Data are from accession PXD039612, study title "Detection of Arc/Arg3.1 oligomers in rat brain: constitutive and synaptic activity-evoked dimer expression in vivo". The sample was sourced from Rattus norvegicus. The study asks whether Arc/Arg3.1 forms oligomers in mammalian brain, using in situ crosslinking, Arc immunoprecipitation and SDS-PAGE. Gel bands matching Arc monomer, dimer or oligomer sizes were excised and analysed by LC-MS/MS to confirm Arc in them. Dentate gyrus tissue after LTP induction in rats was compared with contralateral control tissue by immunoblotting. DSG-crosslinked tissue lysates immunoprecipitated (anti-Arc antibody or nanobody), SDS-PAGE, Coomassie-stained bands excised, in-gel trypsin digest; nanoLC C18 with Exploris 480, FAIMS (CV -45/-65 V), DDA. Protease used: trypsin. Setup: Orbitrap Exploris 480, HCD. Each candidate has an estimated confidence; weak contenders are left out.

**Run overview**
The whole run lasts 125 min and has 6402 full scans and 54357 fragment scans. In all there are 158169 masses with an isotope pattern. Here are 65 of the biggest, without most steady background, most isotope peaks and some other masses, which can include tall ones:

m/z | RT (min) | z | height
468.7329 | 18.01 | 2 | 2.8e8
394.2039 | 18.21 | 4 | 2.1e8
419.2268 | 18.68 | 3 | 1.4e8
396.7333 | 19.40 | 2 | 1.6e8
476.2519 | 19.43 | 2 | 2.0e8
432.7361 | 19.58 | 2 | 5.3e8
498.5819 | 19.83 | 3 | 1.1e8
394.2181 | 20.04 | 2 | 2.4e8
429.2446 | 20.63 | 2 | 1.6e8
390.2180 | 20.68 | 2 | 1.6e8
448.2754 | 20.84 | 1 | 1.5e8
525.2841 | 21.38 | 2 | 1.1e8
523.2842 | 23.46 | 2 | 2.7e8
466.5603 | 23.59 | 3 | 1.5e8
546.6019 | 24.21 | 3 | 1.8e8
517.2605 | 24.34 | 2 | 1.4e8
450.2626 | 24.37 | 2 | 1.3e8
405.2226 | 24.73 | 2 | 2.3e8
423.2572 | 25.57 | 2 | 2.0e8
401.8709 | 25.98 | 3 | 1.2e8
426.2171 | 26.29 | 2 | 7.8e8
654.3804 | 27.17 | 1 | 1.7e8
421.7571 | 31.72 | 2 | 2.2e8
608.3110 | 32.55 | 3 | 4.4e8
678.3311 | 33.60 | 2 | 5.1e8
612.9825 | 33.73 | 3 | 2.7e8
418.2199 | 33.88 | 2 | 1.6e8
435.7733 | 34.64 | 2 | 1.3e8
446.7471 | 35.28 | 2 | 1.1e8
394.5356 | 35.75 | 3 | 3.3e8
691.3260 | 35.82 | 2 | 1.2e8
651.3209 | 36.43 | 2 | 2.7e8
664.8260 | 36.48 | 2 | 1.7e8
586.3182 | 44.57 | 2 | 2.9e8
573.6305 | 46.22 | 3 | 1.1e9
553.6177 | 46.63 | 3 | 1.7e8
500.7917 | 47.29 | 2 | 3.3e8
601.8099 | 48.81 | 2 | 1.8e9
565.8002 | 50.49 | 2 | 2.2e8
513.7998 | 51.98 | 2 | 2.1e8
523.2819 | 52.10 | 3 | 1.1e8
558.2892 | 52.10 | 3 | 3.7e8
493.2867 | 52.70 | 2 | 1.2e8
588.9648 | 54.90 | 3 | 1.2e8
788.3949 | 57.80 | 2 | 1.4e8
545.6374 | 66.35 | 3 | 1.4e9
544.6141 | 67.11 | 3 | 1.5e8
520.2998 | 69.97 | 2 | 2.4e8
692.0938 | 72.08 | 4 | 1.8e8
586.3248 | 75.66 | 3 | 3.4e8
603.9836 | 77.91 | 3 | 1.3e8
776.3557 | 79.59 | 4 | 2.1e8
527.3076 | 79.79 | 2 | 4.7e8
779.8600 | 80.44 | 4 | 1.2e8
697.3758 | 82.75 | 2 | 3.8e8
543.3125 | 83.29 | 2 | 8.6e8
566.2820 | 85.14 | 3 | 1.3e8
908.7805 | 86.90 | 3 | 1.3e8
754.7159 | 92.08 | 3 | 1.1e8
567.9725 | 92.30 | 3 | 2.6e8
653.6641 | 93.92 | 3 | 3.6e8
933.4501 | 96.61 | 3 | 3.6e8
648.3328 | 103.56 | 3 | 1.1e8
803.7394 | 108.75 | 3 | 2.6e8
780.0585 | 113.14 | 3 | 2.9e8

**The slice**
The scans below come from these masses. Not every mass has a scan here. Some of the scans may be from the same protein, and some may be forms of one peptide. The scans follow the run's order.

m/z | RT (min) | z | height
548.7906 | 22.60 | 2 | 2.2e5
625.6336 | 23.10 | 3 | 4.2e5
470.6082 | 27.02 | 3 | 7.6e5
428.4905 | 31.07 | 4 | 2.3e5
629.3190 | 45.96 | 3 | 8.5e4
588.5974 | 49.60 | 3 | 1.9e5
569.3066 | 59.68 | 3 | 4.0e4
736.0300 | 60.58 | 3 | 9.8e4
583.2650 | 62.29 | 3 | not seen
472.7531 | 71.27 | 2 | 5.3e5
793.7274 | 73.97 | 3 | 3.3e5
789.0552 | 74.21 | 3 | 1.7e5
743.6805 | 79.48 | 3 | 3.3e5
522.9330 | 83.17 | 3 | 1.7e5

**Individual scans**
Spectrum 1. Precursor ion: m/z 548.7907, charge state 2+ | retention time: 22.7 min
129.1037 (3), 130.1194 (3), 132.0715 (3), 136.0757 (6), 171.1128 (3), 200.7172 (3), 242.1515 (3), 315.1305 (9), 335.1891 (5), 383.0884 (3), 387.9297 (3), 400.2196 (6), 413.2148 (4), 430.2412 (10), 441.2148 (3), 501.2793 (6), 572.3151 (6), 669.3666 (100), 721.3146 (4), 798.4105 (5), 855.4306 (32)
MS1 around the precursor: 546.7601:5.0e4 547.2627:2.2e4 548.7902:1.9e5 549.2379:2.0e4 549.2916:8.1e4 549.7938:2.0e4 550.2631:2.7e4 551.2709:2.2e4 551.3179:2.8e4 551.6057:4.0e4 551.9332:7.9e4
Peptide matches:
1. GAIGEPAAPSAR (confidence 99%)
Peak annotations:
| m/z | ion |
|---|---|
| 171.11 | internal IG |
| 242.15 | b3 |
| 335.19 | y7++ |
| 413.21 | y4-NH3 |
| 430.24 | y4 |
| 501.28 | y5 |
| 572.32 | y6 |
| 669.37 | y7 |
| 798.41 | y8 |
| 855.43 | y9 |

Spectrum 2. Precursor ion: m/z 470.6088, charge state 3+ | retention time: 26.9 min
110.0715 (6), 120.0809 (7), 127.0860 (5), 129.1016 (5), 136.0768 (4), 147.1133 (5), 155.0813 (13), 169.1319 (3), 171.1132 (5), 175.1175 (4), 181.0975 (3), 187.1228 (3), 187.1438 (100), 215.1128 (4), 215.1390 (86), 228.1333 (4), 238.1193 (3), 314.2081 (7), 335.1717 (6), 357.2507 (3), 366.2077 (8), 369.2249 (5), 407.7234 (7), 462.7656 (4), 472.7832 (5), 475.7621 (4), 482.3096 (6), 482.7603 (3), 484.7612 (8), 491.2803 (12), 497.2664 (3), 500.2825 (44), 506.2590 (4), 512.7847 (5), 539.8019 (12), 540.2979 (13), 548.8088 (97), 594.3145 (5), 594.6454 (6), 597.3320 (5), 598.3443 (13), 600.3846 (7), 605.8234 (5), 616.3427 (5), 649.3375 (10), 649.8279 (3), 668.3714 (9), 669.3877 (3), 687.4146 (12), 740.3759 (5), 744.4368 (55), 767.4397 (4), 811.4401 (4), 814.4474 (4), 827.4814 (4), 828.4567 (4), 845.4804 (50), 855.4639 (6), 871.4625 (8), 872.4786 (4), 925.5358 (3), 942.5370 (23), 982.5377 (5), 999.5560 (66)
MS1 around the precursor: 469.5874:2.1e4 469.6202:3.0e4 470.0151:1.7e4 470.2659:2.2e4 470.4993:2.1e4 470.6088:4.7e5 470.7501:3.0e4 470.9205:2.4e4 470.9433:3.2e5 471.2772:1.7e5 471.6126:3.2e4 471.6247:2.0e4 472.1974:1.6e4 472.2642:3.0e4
Peptide matches:
1. TLVPGPTGSSRPLK (confidence 99%)
Peak annotations:
| m/z | ion |
|---|---|
| 127.09 | internal PG-CO |
| 129.10 | y1-H2O |
| 147.11 | y1 |
| 155.08 | internal PG |
| 187.14 | a2 |
| 215.14 | b2 |
| 314.21 | b3 |
| 357.25 | y3 |
| 366.21 | y11+++ |
| 462.77 | y9-H2O++ |
| 491.28 | y10-H2O++ |
| 500.28 | y10++ |
| 539.80 | y11-H2O++ |
| 540.30 | y11-NH3++ |
| 548.81 | y11++ |
| 598.34 | y12++ |
| 600.38 | y5 |
| 687.41 | y6 |
| 744.44 | y7 |
| 827.48 | y8-H2O |
| 828.46 | y8-NH3 |
| 845.48 | y8 |
| 942.54 | y9 |
| 982.54 | y10-NH3 |
| 999.56 | y10 |

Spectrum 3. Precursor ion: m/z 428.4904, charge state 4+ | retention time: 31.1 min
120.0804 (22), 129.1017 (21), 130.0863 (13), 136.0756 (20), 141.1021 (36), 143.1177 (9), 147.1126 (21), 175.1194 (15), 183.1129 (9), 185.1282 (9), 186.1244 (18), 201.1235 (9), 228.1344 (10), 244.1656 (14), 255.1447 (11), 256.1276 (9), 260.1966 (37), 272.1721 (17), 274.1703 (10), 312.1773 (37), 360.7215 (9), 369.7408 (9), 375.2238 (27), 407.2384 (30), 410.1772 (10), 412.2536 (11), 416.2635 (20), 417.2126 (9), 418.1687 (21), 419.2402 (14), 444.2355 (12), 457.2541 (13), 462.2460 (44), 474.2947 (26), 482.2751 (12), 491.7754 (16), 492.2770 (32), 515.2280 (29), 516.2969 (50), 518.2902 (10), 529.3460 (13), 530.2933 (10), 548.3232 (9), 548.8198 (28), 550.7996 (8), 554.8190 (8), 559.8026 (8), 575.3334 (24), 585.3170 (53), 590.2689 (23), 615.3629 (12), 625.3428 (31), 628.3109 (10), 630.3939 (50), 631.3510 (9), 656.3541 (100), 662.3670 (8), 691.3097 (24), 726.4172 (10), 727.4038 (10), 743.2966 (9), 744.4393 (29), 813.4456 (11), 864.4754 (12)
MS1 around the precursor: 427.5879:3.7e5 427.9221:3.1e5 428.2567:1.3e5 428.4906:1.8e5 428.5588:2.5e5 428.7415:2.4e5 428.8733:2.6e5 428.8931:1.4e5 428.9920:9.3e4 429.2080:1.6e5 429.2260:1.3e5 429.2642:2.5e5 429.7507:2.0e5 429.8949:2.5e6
Peptide matches:
1. GRFTISK[Carbamidomethyl]TSTTVDLK (confidence 85%)
Peak annotations:
| m/z | ion |
|---|---|
| 120.08 | imm. F |
| 129.10 | y1-H2O |
| 130.09 | y1-NH3 |
| 147.11 | y1 |
| 260.20 | y2 |
| 375.22 | y3 |
| 444.24 | b4-H2O |
| 462.25 | b4 |
| 474.29 | y4 |
| 516.30 | y9-H2O++ |
| 518.29 | b9++ |
| 559.80 | b10-H2O++ |
| 575.33 | b5 |
| 625.34 | y11++ |
| 662.37 | b6 |
| 864.48 | y8 |

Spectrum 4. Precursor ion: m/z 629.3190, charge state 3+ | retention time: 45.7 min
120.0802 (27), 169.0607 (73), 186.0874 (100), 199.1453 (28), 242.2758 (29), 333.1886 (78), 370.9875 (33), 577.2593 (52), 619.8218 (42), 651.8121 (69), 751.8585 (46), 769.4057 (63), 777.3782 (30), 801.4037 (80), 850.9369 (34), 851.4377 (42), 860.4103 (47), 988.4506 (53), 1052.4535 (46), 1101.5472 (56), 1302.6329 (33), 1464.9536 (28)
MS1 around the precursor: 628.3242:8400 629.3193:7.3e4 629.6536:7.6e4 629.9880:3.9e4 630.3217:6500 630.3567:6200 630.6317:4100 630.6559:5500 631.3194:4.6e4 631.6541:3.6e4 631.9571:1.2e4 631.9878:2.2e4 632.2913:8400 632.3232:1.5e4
Peptide matches:
1. GQVVTVHLQM[Oxidation]SLEN[Deamidated]GTR (confidence 98%)
Peak annotations:
| m/z | ion |
|---|---|
| 169.06 | b2-NH3 |
| 186.09 | b2 |
| 199.15 | internal VV |
| 333.19 | y3 |
| 577.26 | y5 |
| 651.81 | y11++ |
| 751.86 | y13++ |
| 769.41 | y14-CH4SO++ |
| 777.38 | y7 |
| 801.40 | y14++ |
| 850.94 | y15++ |
| 851.44 | y15++ 13C |
| 860.41 | y8-CH4SO |
| 1302.63 | y11 |

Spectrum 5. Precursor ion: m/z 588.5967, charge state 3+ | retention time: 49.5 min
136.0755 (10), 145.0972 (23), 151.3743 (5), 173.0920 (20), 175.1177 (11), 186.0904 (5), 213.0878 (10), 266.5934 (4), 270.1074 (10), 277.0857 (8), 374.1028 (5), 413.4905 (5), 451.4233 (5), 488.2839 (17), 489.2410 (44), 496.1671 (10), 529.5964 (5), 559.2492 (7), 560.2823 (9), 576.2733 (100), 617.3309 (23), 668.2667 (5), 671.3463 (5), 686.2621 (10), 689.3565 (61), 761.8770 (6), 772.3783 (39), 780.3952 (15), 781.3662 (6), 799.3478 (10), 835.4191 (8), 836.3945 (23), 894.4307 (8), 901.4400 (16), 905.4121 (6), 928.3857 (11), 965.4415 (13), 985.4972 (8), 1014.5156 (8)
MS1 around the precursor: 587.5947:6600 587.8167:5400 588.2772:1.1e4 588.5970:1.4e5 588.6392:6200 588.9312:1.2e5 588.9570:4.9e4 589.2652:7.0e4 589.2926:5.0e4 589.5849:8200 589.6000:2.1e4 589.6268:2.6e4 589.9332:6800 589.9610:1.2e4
Peptide matches:
1. TAEDGPDLEM[Oxidation]LSGQER (confidence 99%)
Peak annotations:
| m/z | ion |
|---|---|
| 145.10 | a2 |
| 173.09 | b2 |
| 175.12 | y1 |
| 213.09 | internal PD |
| 270.11 | internal DGP |
| 277.09 | internal EM[Oxidation] |
| 489.24 | y4 |
| 559.25 | y5-NH3 |
| 576.27 | y5 |
| 671.35 | y6-H2O |
| 686.26 | b7 |
| 689.36 | y6 |
| 799.35 | b8 |
| 836.39 | y7 |
| 901.44 | y8-CH4SO |
| 928.39 | b9 |
| 965.44 | y8 |
| 1014.52 | y9-CH4SO |

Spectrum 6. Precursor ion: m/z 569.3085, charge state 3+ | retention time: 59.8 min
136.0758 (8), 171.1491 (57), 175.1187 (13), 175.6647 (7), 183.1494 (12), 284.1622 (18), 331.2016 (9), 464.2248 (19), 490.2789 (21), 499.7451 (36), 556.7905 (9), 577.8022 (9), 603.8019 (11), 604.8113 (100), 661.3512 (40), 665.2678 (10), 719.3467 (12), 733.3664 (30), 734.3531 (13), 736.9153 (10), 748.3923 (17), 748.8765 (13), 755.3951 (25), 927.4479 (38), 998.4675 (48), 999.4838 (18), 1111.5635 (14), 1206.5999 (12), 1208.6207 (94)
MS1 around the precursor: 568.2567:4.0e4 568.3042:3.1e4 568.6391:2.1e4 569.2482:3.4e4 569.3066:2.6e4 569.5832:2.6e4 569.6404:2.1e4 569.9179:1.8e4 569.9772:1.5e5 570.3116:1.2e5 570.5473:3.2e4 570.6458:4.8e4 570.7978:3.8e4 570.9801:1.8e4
Peptide matches: no confident match

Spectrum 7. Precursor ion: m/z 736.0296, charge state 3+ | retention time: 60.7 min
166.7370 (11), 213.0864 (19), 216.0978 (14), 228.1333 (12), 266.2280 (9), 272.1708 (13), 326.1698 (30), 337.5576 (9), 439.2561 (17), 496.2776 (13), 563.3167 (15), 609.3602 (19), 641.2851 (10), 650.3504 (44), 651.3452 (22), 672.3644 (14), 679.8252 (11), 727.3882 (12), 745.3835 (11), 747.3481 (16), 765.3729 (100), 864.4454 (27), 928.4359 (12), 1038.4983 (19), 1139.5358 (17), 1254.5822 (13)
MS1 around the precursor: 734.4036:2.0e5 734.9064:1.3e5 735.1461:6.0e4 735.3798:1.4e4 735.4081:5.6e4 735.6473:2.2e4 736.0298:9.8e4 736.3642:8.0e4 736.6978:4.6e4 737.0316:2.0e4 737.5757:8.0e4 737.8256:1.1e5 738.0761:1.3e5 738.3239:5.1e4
Peptide matches:
1. VAPDLISQQDTC[Propionamide]VDSTSSLR (confidence 40%)
Peak annotations:
| m/z | ion |
|---|---|
| 213.09 | internal PD |
| 216.10 | internal SQ |
| 326.17 | internal PDL |
| 439.26 | internal PDLI |
| 496.28 | b5 |
| 563.32 | y5 |
| 609.36 | b6 |
| 650.35 | y6 |
| 765.37 | y7 |
| 864.45 | y8 |
| 1038.50 | y9 |
| 1139.54 | y10 |
| 1254.58 | y11 |

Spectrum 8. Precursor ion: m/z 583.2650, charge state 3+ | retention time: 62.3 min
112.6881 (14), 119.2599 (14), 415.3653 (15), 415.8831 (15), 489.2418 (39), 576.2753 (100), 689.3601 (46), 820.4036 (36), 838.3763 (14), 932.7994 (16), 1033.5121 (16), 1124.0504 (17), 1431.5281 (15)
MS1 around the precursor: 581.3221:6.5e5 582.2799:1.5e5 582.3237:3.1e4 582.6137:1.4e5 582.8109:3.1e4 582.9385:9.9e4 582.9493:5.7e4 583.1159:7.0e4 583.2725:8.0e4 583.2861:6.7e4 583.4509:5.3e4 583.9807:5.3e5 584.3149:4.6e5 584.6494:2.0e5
Relative to scan 5, this peptide measures about 16.00 Da lighter. The peaks in common include scan 5's y4, y5 and y6. Moved by the same mass: that scan's y7 to 820.40.
Peptide matches:
1. TAEDGPDLEMLSGQER (confidence 90%)
Peak annotations:
| m/z | ion |
|---|---|
| 489.24 | y4 |
| 576.28 | y5 |
| 689.36 | y6 |
| 820.40 | y7 |

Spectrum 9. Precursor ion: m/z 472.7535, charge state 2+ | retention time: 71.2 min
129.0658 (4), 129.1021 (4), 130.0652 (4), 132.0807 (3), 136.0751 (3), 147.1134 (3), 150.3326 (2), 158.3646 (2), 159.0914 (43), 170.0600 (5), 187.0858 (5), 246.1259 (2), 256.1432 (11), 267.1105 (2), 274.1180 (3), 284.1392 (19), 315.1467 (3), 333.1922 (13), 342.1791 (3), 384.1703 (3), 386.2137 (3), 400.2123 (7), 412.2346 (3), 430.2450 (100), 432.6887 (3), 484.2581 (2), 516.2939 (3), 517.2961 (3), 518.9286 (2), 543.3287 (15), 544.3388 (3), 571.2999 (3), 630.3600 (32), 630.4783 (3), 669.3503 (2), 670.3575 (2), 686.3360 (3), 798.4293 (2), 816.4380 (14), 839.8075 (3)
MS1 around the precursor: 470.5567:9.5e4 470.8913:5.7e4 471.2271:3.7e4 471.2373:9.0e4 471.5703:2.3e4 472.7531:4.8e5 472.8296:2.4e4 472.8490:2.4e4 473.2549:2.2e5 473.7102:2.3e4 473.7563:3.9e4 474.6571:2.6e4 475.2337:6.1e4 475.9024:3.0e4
Peptide matches:
1. GAWSIPWK (confidence 99%)
Peak annotations:
| m/z | ion |
|---|---|
| 129.07 | b2 |
| 129.10 | y1-H2O |
| 147.11 | y1 |
| 159.09 | imm. W |
| 246.13 | internal WS-CO |
| 256.14 | internal PW-CO |
| 274.12 | internal WS |
| 284.14 | internal PW |
| 315.15 | b3 |
| 333.19 | y2 |
| 384.17 | b4-H2O |
| 400.21 | y6-NH3++ |
| 412.23 | y3-H2O |
| 430.25 | y3 |
| 484.26 | internal WSIP |
| 543.33 | y4 |
| 630.36 | y5 |
| 798.43 | y6-H2O |
| 816.44 | y6 |

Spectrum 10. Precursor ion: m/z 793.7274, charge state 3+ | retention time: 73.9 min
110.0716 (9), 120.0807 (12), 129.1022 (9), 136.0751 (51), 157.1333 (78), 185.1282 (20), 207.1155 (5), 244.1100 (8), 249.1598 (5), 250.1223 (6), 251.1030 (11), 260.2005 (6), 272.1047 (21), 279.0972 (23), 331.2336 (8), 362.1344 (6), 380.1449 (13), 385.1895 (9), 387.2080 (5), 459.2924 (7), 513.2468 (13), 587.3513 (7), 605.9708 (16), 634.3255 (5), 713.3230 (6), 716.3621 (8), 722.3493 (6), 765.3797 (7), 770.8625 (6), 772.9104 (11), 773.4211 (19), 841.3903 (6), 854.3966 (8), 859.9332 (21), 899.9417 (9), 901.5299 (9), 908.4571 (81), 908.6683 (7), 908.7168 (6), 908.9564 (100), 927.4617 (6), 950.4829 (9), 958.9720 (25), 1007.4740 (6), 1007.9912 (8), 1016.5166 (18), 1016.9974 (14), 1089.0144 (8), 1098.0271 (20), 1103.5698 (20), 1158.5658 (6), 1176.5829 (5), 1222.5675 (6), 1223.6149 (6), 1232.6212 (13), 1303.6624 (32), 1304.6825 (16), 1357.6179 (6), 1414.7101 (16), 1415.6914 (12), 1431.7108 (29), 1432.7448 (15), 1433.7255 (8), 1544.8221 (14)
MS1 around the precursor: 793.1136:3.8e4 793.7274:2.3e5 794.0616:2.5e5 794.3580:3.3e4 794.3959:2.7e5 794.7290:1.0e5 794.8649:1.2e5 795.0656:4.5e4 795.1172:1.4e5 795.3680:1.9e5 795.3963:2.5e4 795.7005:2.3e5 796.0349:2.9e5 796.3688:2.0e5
Peptide matches:
1. AIYDTPC[Propionamide]IQAESDKWQQALK (confidence 90%)
Peak annotations:
| m/z | ion |
|---|---|
| 129.10 | y1-H2O |
| 136.08 | imm. Y |
| 157.13 | a2 |
| 185.13 | b2 |
| 244.11 | internal PC[Propionamide]-CO |
| 251.10 | internal YD-CO |
| 260.20 | y2 |
| 272.10 | internal PC[Propionamide] |
| 279.10 | internal YD |
| 331.23 | y3 |
| 362.13 | internal YDT-H2O |
| 380.14 | internal YDT |
| 385.19 | internal PC[Propionamide]I |
| 459.29 | y4 |
| 513.25 | internal PC[Propionamide]IQ |
| 587.35 | y5 |
| 713.32 | internal PC[Propionamide]IQAE |
| 716.36 | y12++ |
| 772.91 | y13++ |
| 773.42 | y6 |
| 859.93 | y14++ |
| 899.94 | y15-NH3++ |
| 901.53 | y7 |
| 908.46 | y15++ |
| 908.96 | y15++ 13C |
| 950.48 | y16-NH3++ |
| 958.97 | y16++ |
| 1007.47 | y17-H2O++ |
| 1007.99 | y17-NH3++ |
| 1089.01 | y18-H2O++ |
| 1098.03 | y18++ |
| 1103.57 | y9 |
| 1232.62 | y10 |
| 1303.66 | y11 |
| 1414.71 | y12-NH3 |
| 1431.71 | y12 |
| 1544.82 | y13 |

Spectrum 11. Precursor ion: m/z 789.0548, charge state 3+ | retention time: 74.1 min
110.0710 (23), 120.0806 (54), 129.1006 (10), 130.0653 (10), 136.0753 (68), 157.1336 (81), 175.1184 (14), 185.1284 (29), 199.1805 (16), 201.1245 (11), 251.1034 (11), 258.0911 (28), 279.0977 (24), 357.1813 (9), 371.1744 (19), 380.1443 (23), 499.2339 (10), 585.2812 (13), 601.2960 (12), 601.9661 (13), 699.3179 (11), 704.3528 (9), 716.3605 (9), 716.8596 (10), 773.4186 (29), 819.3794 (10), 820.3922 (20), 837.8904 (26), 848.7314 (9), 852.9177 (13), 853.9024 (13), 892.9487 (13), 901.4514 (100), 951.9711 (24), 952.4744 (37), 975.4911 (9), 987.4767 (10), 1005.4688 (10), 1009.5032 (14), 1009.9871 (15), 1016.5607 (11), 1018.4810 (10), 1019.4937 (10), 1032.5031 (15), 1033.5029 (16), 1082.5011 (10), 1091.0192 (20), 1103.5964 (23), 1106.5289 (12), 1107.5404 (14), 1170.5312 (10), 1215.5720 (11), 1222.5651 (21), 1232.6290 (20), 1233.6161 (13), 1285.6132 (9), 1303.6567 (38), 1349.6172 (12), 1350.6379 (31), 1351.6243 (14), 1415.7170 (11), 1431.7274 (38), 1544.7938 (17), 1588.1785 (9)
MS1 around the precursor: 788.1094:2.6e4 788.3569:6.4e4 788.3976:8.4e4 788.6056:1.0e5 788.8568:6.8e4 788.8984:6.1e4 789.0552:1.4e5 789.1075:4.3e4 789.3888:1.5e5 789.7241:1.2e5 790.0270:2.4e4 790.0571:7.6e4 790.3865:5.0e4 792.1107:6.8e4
Against scan 10, this peptide measures about 14.02 Da lighter. Shared peaks include scan 10's b2, y6, y10, y11, y12, y12++ and y13. Shifted by that mass, divided by the ion's charge: that scan's y14++ to 852.92, y15++ to 901.45, y16++ to 951.97, y18++ to 1091.02.
Peptide matches:
1. AIYDTPC[Carbamidomethyl]IQAESDKWQQALK (confidence 99%)
Peak annotations:
| m/z | ion |
|---|---|
| 136.08 | imm. Y |
| 157.13 | a2 |
| 185.13 | b2 |
| 251.10 | internal YD-CO |
| 258.09 | internal PC[Carbamidomethyl] |
| 279.10 | internal YD |
| 371.17 | internal PC[Carbamidomethyl]I |
| 380.14 | internal YDT |
| 499.23 | internal PC[Carbamidomethyl]IQ |
| 699.32 | internal PC[Carbamidomethyl]IQAE |
| 716.36 | y12++ |
| 716.86 | y12++ 13C |
| 773.42 | y6 |
| 852.92 | y14++ |
| 892.95 | y15-NH3++ |
| 901.45 | y15++ |
| 951.97 | y16++ |
| 952.47 | y16++ 13C |
| 1009.50 | y17++ |
| 1016.56 | y8 |
| 1082.50 | y18-NH3++ |
| 1091.02 | y18++ |
| 1103.60 | y9 |
| 1232.63 | y10 |
| 1303.66 | y11 |
| 1349.62 | b12 |
| 1431.73 | y12 |
| 1544.79 | y13 |

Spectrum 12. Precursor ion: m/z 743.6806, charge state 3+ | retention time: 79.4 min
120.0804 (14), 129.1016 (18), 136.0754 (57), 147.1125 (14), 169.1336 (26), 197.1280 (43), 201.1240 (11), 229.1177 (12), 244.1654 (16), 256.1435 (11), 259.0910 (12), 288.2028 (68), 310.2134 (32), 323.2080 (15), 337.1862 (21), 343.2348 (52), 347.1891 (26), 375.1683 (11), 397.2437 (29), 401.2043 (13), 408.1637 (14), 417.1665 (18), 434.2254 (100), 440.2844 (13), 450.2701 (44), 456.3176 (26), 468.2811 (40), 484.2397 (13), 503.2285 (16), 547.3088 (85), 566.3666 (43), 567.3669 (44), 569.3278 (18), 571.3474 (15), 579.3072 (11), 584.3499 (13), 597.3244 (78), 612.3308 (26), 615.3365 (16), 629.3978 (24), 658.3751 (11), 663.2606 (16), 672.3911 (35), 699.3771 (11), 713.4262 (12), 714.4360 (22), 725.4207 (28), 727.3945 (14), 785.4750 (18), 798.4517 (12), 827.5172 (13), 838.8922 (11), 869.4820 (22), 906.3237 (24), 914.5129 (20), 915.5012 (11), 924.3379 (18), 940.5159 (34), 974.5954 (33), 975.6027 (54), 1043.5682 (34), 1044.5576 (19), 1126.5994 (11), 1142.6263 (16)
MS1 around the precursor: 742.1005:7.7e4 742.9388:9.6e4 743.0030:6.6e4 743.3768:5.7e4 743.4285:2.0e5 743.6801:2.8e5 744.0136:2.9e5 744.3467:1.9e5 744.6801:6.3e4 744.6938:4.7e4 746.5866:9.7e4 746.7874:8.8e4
Peptide matches:
1. M[Oxidation]VQQC[Carbamidomethyl]C[Carbamidomethyl]TYVEEITDLPVK (confidence 99%)
Peak annotations:
| m/z | ion |
|---|---|
| 129.10 | y1-H2O |
| 136.08 | imm. Y |
| 147.11 | y1 |
| 310.21 | internal LPV |
| 343.23 | y3 |
| 375.17 | b3 |
| 456.32 | y4 |
| 503.23 | b4 |
| 571.35 | y5 |
| 663.26 | b5 |
| 672.39 | y6 |
| 785.48 | y7 |
| 906.32 | b7-H2O |
| 914.51 | y8 |
| 924.34 | b7 |
| 1043.57 | y9 |
| 1142.63 | y10 |

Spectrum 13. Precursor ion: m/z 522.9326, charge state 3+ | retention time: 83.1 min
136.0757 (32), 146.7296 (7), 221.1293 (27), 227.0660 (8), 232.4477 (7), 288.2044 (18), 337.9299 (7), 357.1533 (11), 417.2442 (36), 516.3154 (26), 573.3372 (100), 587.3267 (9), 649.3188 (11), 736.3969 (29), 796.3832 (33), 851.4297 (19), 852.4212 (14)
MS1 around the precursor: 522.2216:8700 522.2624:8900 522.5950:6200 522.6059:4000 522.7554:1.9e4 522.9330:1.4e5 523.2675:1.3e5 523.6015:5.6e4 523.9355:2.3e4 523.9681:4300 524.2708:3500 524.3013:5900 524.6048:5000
Peptide matches:
1. WSTLVEDYGVELR (confidence 99%)
Peak annotations:
| m/z | ion |
|---|---|
| 136.08 | imm. Y |
| 288.20 | y2 |
| 357.15 | b3-H2O |
| 417.24 | y3 |
| 516.32 | y4 |
| 573.34 | y5 |
| 587.33 | b5 |
| 736.40 | y6 |
| 851.43 | y7 |

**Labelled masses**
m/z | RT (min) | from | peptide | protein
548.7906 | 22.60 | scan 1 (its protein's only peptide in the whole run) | GAIGEPAAPSAR | Ccsap (rests on one peptide)
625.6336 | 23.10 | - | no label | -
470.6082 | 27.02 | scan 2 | TLVPGPTGSSRPLK | Fkbp8
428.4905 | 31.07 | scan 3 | GRFTISK[Carbamidomethyl]TSTTVDLK | -
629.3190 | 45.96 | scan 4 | GQVVTVHLQM[Oxidation]SLEN[Deamidated]GTR | Fkbp8
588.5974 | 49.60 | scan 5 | TAEDGPDLEM[Oxidation]LSGQER | Fkbp8
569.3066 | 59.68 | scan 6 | no label | -
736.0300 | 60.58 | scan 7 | VAPDLISQQDTC[Propionamide]VDSTSSLR (only a guess) | Caap1, if the peptide is right
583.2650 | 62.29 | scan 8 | TAEDGPDLEMLSGQER | Fkbp8
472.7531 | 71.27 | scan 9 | GAWSIPWK | Fkbp8
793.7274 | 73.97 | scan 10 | AIYDTPC[Propionamide]IQAESDKWQQALK | Psmd12
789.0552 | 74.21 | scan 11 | AIYDTPC[Carbamidomethyl]IQAESDKWQQALK | Psmd12
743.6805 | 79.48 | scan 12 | M[Oxidation]VQQC[Carbamidomethyl]C[Carbamidomethyl]TYVEEITDLPVK | Psmd12
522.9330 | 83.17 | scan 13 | WSTLVEDYGVELR | Psmd12

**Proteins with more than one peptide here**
- Scans 2, 4, 5, 8 and 9: 4 peptides of Peptidyl-prolyl cis-trans isomerase FKBP8 (Fkbp8, Q3B7U9). These scans cover residues 96-126, 193-208 and 373-380 of its 403 residues.
- Scans 10, 11, 12 and 13: 3 peptides of 26S proteasome non-ATPase regulatory subunit 12 (Psmd12, Q5XIC6). These scans cover residues 104-121, 249-268 and 317-329 of its 456 residues.